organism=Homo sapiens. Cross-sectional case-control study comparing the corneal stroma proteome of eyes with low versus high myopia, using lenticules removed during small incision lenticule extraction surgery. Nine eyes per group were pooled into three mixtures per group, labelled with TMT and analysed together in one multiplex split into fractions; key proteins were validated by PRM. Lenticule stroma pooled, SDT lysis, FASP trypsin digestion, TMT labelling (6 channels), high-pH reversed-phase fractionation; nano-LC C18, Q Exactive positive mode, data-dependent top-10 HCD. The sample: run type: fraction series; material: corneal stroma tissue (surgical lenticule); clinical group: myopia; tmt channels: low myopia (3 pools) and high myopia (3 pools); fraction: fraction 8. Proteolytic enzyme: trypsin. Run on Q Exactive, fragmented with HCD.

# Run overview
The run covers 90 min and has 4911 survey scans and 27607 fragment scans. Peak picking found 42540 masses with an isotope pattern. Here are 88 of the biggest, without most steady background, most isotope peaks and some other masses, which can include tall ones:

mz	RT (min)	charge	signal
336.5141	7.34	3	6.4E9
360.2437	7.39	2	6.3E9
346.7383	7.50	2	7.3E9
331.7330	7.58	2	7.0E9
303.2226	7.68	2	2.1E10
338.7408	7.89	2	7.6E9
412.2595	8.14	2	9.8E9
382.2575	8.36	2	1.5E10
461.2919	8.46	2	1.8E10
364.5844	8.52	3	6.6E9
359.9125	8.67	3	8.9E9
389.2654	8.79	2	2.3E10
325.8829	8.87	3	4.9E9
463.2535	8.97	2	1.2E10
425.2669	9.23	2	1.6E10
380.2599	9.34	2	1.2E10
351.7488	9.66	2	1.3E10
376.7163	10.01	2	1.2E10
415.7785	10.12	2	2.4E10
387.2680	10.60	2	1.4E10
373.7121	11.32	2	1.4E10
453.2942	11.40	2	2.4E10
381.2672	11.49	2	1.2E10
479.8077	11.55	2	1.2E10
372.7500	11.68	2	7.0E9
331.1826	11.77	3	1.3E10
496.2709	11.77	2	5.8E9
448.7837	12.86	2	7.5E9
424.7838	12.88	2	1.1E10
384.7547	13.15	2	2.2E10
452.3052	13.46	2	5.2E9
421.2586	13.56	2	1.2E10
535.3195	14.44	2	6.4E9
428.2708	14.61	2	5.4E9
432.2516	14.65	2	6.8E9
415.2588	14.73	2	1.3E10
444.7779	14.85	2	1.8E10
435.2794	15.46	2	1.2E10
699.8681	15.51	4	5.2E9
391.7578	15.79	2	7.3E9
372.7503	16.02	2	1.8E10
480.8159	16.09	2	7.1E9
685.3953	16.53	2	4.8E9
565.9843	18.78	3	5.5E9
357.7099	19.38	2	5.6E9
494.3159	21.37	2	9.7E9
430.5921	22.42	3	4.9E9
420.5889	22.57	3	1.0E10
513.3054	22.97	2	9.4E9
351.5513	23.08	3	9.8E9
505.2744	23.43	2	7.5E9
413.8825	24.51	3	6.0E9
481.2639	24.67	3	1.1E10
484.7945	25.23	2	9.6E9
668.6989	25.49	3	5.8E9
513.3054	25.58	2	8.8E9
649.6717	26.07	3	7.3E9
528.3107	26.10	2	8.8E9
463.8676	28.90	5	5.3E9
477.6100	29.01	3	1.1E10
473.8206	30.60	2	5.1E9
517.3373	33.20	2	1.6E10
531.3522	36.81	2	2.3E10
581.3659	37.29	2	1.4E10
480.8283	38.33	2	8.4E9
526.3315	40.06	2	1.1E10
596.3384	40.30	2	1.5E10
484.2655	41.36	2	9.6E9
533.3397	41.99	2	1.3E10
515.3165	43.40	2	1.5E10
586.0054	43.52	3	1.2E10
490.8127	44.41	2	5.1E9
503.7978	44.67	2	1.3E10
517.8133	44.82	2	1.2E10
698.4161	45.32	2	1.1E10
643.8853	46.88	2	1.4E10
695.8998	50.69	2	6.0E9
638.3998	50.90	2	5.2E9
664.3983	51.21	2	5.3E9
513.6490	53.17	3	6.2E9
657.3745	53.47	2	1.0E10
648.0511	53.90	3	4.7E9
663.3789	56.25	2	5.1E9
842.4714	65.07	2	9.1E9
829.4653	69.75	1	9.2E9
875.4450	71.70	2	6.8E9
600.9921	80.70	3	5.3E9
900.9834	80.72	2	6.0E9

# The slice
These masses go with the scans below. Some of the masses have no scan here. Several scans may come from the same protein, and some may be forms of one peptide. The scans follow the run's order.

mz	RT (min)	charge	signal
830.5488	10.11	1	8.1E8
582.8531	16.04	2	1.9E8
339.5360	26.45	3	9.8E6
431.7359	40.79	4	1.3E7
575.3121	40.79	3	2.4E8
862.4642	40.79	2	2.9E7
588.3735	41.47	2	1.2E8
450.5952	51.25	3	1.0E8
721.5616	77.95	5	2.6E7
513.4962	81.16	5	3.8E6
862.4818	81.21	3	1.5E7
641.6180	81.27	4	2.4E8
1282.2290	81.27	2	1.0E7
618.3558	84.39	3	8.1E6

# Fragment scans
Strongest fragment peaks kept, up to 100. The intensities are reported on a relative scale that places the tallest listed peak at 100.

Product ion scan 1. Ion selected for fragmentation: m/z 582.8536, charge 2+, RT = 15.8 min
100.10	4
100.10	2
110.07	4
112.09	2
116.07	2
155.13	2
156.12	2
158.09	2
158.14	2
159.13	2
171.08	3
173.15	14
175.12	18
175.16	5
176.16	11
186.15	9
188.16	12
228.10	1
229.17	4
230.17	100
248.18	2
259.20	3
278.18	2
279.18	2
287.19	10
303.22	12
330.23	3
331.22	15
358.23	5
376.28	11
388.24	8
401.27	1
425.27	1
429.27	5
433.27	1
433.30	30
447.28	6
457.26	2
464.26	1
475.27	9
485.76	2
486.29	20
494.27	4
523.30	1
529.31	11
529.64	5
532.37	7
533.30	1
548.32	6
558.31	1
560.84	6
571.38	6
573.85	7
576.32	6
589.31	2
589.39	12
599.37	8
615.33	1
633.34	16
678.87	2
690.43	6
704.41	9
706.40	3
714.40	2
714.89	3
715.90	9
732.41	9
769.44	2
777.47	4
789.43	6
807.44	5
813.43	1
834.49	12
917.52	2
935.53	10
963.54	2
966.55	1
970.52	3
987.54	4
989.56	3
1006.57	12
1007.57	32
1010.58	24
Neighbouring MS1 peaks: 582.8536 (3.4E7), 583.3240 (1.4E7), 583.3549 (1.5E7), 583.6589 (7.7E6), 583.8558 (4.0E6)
Potential peptides:
- (tmt)-TGSTGVGK(tmt) (99%)
Peak identities: 376.28 y1 | 433.30 y2 | 532.37 y3 | 589.39 y4 | 690.43 y5 | 777.47 y6 | 834.49 y7 | 331.22 b1 | 388.24 b2 | 475.27 b3 | 576.32 b4 | 633.34 b5 | 732.41 b6 | 789.43 b7 | 571.38 y4-18 | 457.26 b3-18 | 558.31 b4-18 | 615.33 b5-18 | 714.40 b6-18 | 303.22 a1 | 447.28 a3 | 548.32 a4 | 704.41 a6 | 573.85 p-18^2 | 230.17 tag ion

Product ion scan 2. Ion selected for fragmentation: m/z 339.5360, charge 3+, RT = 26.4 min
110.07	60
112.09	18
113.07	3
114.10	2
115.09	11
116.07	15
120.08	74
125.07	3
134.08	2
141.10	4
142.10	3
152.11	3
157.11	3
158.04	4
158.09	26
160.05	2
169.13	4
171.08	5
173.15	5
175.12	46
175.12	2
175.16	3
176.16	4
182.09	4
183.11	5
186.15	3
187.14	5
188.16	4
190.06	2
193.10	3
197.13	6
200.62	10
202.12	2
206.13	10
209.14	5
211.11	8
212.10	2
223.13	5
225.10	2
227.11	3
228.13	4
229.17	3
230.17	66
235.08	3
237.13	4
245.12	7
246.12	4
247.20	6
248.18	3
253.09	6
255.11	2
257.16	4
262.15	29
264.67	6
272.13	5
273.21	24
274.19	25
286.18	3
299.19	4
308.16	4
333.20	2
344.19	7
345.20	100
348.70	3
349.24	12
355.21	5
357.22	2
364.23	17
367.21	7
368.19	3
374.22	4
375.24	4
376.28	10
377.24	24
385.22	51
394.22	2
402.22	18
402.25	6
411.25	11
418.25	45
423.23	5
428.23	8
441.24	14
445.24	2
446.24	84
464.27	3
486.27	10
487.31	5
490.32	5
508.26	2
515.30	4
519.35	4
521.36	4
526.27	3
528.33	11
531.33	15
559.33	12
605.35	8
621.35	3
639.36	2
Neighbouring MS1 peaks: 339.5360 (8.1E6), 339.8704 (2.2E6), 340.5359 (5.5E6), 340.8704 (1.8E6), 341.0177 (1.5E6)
Potential peptides:
- (tmt)-DILDGVR (55%)
- (tmt)-DIPISSR (40%)
The fragments do not clearly separate these candidates.
Peak identities under the best match: 175.12 y1 | 274.19 y2 | 345.20 b1 | 157.11 y1-18 | 158.09 y1-17 | 257.16 y2-17 | 112.09 immonium R-17 | 230.17 tag ion

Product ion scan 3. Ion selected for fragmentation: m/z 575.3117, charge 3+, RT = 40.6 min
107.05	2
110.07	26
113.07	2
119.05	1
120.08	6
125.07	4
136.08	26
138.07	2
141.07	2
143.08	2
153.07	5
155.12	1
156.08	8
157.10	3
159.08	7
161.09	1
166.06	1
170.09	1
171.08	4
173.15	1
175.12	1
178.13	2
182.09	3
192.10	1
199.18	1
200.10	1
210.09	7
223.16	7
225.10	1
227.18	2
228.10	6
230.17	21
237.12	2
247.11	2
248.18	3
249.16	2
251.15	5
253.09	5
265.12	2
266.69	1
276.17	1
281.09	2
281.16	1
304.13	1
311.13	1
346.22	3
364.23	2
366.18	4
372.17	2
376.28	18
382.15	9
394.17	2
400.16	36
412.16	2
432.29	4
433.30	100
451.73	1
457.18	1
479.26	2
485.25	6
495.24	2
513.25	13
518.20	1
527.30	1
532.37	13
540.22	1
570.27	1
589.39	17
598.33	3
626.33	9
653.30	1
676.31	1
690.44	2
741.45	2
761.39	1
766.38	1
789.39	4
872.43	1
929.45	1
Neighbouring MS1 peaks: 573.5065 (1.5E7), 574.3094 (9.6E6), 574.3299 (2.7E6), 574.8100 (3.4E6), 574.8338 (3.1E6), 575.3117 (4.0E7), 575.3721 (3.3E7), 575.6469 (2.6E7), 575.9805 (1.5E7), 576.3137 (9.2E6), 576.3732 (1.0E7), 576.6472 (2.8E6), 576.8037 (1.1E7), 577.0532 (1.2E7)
Compared with scan 1, this peptide measures about 559.22 Da heavier. The peaks in common include scan 1's y1, y2, y3, y4 and y5.
Potential peptides:
- FDHILYTGSTGVGK(tmt) (99%)
Peak identities: 376.28 y1 | 433.30 y2 | 532.37 y3 | 266.69 y3^2 | 589.39 y4 | 690.44 y5 | 400.16 b3 | 513.25 b4 | 626.33 b5 | 789.39 b6 | 382.15 b3-18 | 495.24 b4-18 | 872.43 b7-18 | 929.45 b8-18 | 372.17 a3 | 485.25 a4 | 598.33 a5 | 761.39 a6 | 141.07 int(TG-18) | 157.10 int(GV) | 159.08 int(TG) | 199.18 int(IL-28) | 223.16 int(HI-28) | 225.10 int(DH-28) | 227.18 int(IL) | 237.12 int(YT-28) | 247.11 int(YT-18) | 251.15 int(HI) | 253.09 int(DH) | 265.12 int(YT) | 364.23 int(HIL) | 366.18 int(DHI) | 479.26 int(DHIL) | 527.30 int(HILY) | 110.07 immonium H | 120.08 immonium F | 136.08 immonium Y | 230.17 tag ion

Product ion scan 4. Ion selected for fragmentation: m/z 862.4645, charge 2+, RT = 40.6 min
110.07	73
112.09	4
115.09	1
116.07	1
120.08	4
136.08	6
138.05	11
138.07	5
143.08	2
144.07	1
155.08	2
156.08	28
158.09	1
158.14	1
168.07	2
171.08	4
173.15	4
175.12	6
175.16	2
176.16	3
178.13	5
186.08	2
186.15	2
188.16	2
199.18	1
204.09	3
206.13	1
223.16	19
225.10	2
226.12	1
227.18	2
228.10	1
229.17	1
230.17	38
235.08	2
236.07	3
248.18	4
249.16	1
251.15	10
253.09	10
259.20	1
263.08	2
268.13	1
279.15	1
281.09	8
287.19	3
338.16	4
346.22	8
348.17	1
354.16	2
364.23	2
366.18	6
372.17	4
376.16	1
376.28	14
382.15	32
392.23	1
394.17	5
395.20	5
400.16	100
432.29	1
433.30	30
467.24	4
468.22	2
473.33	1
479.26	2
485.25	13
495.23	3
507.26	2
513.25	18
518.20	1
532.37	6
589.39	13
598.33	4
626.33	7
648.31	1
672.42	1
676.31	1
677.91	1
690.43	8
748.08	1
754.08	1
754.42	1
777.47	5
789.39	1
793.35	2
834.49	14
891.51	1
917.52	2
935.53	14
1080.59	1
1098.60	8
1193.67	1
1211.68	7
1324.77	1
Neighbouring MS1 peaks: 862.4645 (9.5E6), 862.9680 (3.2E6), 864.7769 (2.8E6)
The same neutral mass as scan 3, at another charge and at about the same time. The peaks in common include that scan's b4, b5, b6, y1, y2, y3, y4 and y5.
Potential peptides:
- FDHILYTGSTGVGK(tmt) (99%)
Peak identities: 376.28 y1 | 433.30 y2 | 532.37 y3 | 589.39 y4 | 690.43 y5 | 777.47 y6 | 834.49 y7 | 935.53 y8 | 1098.60 y9 | 1211.68 y10 | 1324.77 y11 | 400.16 b3 | 513.25 b4 | 626.33 b5 | 789.39 b6 | 672.42 y5-18 | 917.52 y8-18 | 1080.59 y9-18 | 1193.67 y10-18 | 382.15 b3-18 | 495.23 b4-18 | 372.17 a3 | 485.25 a4 | 598.33 a5 | 199.18 int(IL-28) | 223.16 int(HI-28) | 225.10 int(DH-28) | 227.18 int(IL) | 251.15 int(HI) | 253.09 int(DH) | 364.23 int(HIL) | 366.18 int(DHI) | 479.26 int(DHIL) | 110.07 immonium H | 120.08 immonium F | 136.08 immonium Y | 230.17 tag ion

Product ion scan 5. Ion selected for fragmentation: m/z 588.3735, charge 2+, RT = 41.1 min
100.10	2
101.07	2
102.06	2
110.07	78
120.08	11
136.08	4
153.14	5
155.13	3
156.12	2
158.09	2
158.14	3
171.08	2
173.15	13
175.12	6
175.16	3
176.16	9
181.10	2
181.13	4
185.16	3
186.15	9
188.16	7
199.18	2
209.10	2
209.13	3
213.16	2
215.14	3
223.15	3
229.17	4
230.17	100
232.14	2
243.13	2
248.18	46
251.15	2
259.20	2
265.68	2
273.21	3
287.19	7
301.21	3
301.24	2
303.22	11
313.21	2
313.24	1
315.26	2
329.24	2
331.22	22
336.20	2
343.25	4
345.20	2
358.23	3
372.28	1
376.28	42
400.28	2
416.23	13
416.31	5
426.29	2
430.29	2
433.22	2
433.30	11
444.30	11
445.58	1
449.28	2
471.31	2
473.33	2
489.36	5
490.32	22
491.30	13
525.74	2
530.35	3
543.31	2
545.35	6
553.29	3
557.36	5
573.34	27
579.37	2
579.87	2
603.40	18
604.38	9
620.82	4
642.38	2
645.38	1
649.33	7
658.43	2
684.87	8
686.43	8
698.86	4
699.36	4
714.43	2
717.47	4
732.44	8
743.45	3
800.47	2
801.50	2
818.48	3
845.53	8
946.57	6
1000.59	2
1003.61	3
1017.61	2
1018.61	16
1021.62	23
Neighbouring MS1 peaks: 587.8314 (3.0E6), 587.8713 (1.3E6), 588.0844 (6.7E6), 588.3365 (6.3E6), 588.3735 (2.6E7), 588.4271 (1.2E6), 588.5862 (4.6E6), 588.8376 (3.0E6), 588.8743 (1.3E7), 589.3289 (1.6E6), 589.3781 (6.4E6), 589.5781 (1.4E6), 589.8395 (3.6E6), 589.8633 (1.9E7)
Potential peptides:
- (tmt)-TLELGGK(tmt) (98%)
Peak identities: 376.28 y1 | 433.30 y2 | 490.32 y3 | 603.40 y4 | 732.44 y5 | 845.53 y6 | 331.22 b1 | 444.30 b2 | 573.34 b3 | 686.43 b4 | 743.45 b5 | 800.47 b6 | 714.43 y5-18 | 426.29 b2-18 | 303.22 a1 | 416.31 a2 | 545.35 a3 | 658.43 a4 | 579.37 p-18^2 | 102.06 immonium E | 230.17 tag ion | 579.87 p-18^2+i

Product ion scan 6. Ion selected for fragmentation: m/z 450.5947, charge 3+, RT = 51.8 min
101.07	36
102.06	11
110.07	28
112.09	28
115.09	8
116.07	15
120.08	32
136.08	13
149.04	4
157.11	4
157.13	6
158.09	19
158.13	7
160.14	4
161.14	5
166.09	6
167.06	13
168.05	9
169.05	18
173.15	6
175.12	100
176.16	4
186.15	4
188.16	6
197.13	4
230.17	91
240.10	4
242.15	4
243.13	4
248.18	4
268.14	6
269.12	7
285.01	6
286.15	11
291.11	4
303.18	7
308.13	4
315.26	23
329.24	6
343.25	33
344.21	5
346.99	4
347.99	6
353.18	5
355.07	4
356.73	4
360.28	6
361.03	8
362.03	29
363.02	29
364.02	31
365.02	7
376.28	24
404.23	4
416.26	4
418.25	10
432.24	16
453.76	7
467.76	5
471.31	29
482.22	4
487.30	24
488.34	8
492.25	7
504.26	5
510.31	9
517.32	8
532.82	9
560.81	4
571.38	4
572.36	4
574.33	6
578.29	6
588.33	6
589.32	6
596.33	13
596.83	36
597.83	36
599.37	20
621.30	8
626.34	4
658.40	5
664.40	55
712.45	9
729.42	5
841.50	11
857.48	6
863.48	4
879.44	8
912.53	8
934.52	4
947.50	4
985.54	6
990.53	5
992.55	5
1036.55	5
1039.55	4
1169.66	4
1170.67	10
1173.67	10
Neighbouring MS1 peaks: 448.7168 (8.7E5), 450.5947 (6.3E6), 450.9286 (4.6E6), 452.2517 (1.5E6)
Potential peptides:
- (tmt)-IQQLEALQR and a sodium ion in place of a proton (+21.982 Da), position not fixed by the fragments (90%)
Peak identities: 175.12 y1 | 303.18 y2 | 416.26 y3 | 487.30 y4 | 504.26 y8^2 | 343.25 b1 | 471.31 b2 | 599.37 b3 | 712.45 b4 | 863.48 b5 | 934.52 b6 | 157.11 y1-18 | 158.09 y1-17 | 286.15 y2-17 | 621.30 y5-17 | 315.26 a1 | 571.38 a3 | 101.07 immonium Q | 112.09 immonium R-17 | 230.17 tag ion

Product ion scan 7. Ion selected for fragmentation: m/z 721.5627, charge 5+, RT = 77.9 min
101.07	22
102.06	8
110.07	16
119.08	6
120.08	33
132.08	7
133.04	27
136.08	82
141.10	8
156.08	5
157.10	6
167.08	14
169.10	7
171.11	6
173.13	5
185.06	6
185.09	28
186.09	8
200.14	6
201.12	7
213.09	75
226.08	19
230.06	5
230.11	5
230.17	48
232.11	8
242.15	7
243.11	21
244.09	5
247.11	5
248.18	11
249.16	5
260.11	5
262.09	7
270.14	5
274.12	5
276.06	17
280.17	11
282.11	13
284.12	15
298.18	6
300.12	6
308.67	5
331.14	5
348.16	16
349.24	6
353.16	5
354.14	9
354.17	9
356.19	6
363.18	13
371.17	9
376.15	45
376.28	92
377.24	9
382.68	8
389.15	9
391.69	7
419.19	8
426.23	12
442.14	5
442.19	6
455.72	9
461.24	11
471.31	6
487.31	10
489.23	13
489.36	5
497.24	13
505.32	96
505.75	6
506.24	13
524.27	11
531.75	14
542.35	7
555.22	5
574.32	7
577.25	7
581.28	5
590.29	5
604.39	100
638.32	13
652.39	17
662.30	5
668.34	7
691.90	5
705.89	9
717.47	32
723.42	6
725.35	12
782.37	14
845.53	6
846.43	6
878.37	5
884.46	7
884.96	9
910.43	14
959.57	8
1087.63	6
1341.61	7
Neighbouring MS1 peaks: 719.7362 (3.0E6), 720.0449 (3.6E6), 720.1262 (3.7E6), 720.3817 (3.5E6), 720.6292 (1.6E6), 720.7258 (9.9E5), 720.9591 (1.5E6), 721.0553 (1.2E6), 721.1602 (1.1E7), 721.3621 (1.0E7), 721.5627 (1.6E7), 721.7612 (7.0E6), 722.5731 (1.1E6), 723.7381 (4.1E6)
Potential peptides:
- (tmt)-FM(ox)NSGQTC(cam)VAPDYILC(cam)DPSIQNQIVEK(tmt) picked at isotope +2 (99%)
Peak identities: 376.28 y1 | 505.32 y2 | 604.39 y3 | 717.47 y4 | 845.53 y5 | 959.57 y6 | 1087.63 y7 | 377.24 b1 | 524.27 b2 | 638.32 b3 | 725.35 b4 | 782.37 b5 | 910.43 b6 | 1341.61 b10 | 487.31 y2-18 | 574.32 b3-64 | 846.43 b6-64 | 349.24 a1 | 280.17 int(PSI-18) | 282.11 int(DPS-18) | 284.12 int(APD) | 298.18 int(PSI) | 300.12 int(DPS) | 331.14 int(C(cam)VA) | 356.19 int(IQN) | 371.17 int(QNQ) | 376.15 int(PDY) | 389.15 int(LC(cam)D) | 426.23 int(PSIQ) | 489.23 int(PDYI) | 668.34 int(PSIQNQ) | 101.07 immonium Q | 102.06 immonium E | 120.08 immonium F | 133.04 immonium C(cam) | 136.08 immonium Y | 230.17 tag ion

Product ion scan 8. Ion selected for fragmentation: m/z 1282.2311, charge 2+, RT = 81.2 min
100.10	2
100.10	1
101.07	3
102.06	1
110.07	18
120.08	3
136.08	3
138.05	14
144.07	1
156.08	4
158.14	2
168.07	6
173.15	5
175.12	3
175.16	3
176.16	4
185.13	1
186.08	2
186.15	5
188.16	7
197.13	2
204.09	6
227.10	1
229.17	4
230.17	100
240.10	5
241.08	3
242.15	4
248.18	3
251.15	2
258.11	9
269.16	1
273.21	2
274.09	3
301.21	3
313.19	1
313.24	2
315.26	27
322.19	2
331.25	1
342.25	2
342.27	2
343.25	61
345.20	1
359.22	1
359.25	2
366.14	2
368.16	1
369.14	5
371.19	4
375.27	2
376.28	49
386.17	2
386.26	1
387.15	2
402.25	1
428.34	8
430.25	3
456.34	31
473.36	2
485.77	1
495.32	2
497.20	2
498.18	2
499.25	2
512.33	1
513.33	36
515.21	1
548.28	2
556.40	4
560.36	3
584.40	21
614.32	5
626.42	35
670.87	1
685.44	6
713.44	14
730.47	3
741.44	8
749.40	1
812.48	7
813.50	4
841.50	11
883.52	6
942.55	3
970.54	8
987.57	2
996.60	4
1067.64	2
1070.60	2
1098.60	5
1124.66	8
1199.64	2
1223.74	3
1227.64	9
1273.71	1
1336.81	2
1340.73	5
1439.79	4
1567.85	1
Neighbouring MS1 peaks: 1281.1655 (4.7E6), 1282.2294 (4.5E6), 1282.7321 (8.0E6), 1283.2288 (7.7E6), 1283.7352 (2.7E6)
Potential peptides:
- (tmt)-LIQEQEQELVGALAADLHK(tmt) (99%)
Peak identities: 376.28 y1 | 513.33 y2 | 626.42 y3 | 741.44 y4 | 812.48 y5 | 883.52 y6 | 996.60 y7 | 1067.64 y8 | 1124.66 y9 | 1223.74 y10 | 1336.81 y11 | 343.25 b1 | 456.34 b2 | 584.40 b3 | 713.44 b4 | 841.50 b5 | 970.54 b6 | 1098.60 b7 | 1227.64 b8 | 1340.73 b9 | 1439.79 b10 | 1567.85 b12 | 359.25 y1-17 | 495.32 y2-18 | 315.26 a1 | 428.34 a2 | 556.40 a3 | 685.44 a4 | 942.55 a6 | 1070.60 a7 | 1199.64 a8 | 1273.71 p-17^2 | 185.13 int(AL) | 240.10 int(QE-18) | 242.15 int(IQ) | 251.15 int(LH) | 258.11 int(QE) | 313.19 int(GALA) | 368.16 int(QEQ-18) | 369.14 int(EQE-18) | 371.19 int(IQE) | 386.17 int(QEQ) | 387.15 int(EQE) | 499.25 int(IQEQ) | 515.21 int(QEQE) | 101.07 immonium Q | 102.06 immonium E | 110.07 immonium H | 230.17 tag ion

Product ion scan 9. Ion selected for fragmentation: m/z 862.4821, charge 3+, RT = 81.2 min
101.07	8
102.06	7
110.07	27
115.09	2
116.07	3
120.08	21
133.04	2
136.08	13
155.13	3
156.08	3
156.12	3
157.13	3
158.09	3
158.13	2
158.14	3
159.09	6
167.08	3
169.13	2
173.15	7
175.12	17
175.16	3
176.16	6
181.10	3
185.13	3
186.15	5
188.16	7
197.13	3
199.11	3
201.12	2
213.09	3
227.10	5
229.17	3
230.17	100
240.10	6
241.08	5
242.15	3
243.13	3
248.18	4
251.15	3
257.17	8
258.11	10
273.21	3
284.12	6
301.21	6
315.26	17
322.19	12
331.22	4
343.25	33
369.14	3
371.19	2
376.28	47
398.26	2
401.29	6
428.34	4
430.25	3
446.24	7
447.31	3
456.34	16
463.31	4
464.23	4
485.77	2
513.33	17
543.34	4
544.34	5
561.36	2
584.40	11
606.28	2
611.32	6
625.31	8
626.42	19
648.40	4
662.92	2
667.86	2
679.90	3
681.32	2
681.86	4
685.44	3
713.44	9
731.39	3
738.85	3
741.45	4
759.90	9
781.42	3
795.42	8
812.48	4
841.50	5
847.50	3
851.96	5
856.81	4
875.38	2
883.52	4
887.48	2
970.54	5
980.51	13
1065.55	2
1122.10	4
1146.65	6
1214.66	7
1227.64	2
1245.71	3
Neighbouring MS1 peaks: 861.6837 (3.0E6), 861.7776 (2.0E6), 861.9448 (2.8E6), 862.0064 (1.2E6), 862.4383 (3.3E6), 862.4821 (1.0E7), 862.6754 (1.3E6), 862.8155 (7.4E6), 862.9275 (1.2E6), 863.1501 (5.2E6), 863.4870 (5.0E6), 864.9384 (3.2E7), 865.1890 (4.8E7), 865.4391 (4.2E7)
Potential peptides: not identified

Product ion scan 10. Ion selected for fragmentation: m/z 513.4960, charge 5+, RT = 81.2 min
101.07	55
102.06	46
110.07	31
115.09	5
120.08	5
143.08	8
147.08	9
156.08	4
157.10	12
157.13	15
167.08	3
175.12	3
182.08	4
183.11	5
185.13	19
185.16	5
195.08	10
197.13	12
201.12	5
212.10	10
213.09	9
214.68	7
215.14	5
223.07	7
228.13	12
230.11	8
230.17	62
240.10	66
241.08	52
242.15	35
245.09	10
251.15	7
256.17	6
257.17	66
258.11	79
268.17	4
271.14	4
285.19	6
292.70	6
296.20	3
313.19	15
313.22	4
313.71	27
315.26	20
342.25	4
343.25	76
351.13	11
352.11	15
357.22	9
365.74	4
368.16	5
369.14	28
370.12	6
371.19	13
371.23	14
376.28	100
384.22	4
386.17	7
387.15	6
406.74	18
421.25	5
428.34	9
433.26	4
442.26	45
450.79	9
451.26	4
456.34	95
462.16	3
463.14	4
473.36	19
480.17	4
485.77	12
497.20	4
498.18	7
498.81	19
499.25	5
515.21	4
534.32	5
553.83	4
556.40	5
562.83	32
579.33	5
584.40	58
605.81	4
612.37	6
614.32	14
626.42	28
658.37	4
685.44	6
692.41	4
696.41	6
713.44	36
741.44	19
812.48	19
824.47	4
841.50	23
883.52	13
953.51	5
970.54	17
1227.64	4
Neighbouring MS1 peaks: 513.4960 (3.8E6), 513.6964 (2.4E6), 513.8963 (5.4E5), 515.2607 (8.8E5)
The same neutral mass as scan 8, in a different charge state and at about the same time. Recurring here: that scan's b5, b6, b8, y1, y3, y4, y5 and y6.
Potential peptides:
- (tmt)-LIQEQEQELVGALAADLHK(tmt) (99%)
Peak identities: 376.28 y1 | 257.17 y2^2 | 626.42 y3 | 313.71 y3^2 | 741.44 y4 | 371.23 y4^2 | 812.48 y5 | 406.74 y5^2 | 883.52 y6 | 442.26 y6^2 | 498.81 y7^2 | 534.32 y8^2 | 562.83 y9^2 | 612.37 y10^2 | 343.25 b1 | 456.34 b2 | 584.40 b3 | 713.44 b4 | 841.50 b5 | 970.54 b6 | 1227.64 b8 | 433.26 y6-18^2 | 553.83 y9-18^2 | 696.41 b4-17 | 824.47 b5-17 | 953.51 b6-17 | 315.26 a1 | 428.34 a2 | 556.40 a3 | 685.44 a4 | 115.09 int(AA-28) | 143.08 int(AA) | 157.10 int(VG) | 157.13 int(AL-28) | 185.13 int(AL) | 228.13 int(VGA) | 230.11 int(QE-28) | 240.10 int(QE-18) | 242.15 int(IQ) | 251.15 int(LH) | 256.17 int(ALA) | 258.11 int(QE) | 313.19 int(GALA) | 368.16 int(QEQ-18) | 369.14 int(EQE-18) | 371.19 int(IQE) | 386.17 int(QEQ) | 387.15 int(EQE) | 499.25 int(IQEQ) | 515.21 int(QEQE) | 101.07 immonium Q | 102.06 immonium E | 110.07 immonium H | 230.17 tag ion

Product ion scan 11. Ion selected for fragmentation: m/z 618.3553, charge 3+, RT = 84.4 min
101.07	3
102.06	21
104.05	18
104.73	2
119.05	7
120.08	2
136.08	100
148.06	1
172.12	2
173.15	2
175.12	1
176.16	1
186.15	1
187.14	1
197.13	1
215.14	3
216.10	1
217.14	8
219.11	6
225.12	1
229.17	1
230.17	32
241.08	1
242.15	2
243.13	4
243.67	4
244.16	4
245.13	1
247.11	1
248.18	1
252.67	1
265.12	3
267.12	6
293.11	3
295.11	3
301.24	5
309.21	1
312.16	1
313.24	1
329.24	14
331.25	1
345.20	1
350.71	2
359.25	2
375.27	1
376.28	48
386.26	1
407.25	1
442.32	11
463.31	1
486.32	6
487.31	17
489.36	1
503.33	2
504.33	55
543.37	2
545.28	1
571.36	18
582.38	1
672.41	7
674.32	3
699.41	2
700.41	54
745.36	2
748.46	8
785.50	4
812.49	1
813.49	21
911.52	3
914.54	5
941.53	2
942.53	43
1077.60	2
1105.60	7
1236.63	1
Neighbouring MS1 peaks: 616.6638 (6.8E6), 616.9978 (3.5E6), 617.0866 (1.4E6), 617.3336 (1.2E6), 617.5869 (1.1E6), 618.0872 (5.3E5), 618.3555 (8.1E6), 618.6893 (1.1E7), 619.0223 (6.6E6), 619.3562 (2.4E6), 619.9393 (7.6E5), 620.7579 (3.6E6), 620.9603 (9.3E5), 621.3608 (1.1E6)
Potential peptides:
- (tmt)-VLEEIEYMIQK(tmt) (99%)
Peak identities: 376.28 y1 | 504.33 y2 | 252.67 y2^2 | 309.21 y3^2 | 748.46 y4 | 911.52 y5 | 329.24 b1 | 442.32 b2 | 571.36 b3 | 700.41 b4 | 813.49 b5 | 942.53 b6 | 1105.60 b7 | 1236.63 b8 | 359.25 y1-17 | 486.32 y2-18 | 487.31 y2-17 | 244.16 y2-17^2 | 301.24 a1 | 543.37 a3 | 672.41 a4 | 785.50 a5 | 914.54 a6 | 1077.60 a7 | 215.14 int(LE-28) | 217.14 int(MI-28) | 225.12 int(LE-18) | 242.15 int(IQ) | 243.13 int(LE) | 245.13 int(MI) | 265.12 int(EY-28) | 267.12 int(YM-28) | 293.11 int(EY) | 295.11 int(YM) | 101.07 immonium Q | 102.06 immonium E | 104.05 immonium M | 136.08 immonium Y | 230.17 tag ion

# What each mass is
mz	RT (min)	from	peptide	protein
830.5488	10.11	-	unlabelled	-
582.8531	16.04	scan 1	(tmt)-TGSTGVGK(tmt)	ALDH3A1
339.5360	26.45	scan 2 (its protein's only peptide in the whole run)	(tmt)-DILDGVR (uncertain)	UIMC1, if the peptide is right (rests on one peptide)
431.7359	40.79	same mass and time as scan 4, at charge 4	FDHILYTGSTGVGK(tmt)	ALDH3A1
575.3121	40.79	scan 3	FDHILYTGSTGVGK(tmt)	ALDH3A1
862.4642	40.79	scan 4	FDHILYTGSTGVGK(tmt)	ALDH3A1
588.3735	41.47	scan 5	(tmt)-TLELGGK(tmt)	ALDH3A1 (or a close relative)
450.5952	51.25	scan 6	(tmt)-IQQLEALQR plus a sodium ion in place of a proton (+21.982 Da), site not determined	ALDH3A1
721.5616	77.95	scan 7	(tmt)-FM(ox)NSGQTC(cam)VAPDYILC(cam)DPSIQNQIVEK(tmt) picked at isotope +2	ALDH3A1
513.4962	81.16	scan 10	(tmt)-LIQEQEQELVGALAADLHK(tmt)	ALDH3A1
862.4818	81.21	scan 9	unlabelled	-
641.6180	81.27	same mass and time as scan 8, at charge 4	(tmt)-LIQEQEQELVGALAADLHK(tmt)	ALDH3A1
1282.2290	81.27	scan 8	(tmt)-LIQEQEQELVGALAADLHK(tmt)	ALDH3A1
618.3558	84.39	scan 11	(tmt)-VLEEIEYMIQK(tmt)	ALDH3A1

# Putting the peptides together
- Scans 1, 3, 4, 5, 6, 7, 8, 10 and 11: 7 peptides of Aldehyde dehydrogenase, dimeric NADP-preferring (ALDH3A1, P30838). These scans cover residues 27-54, 67-77, 181-194, 208-214 and 237-263 of its 453 residues. 1 of the peptides could also come from a close relative.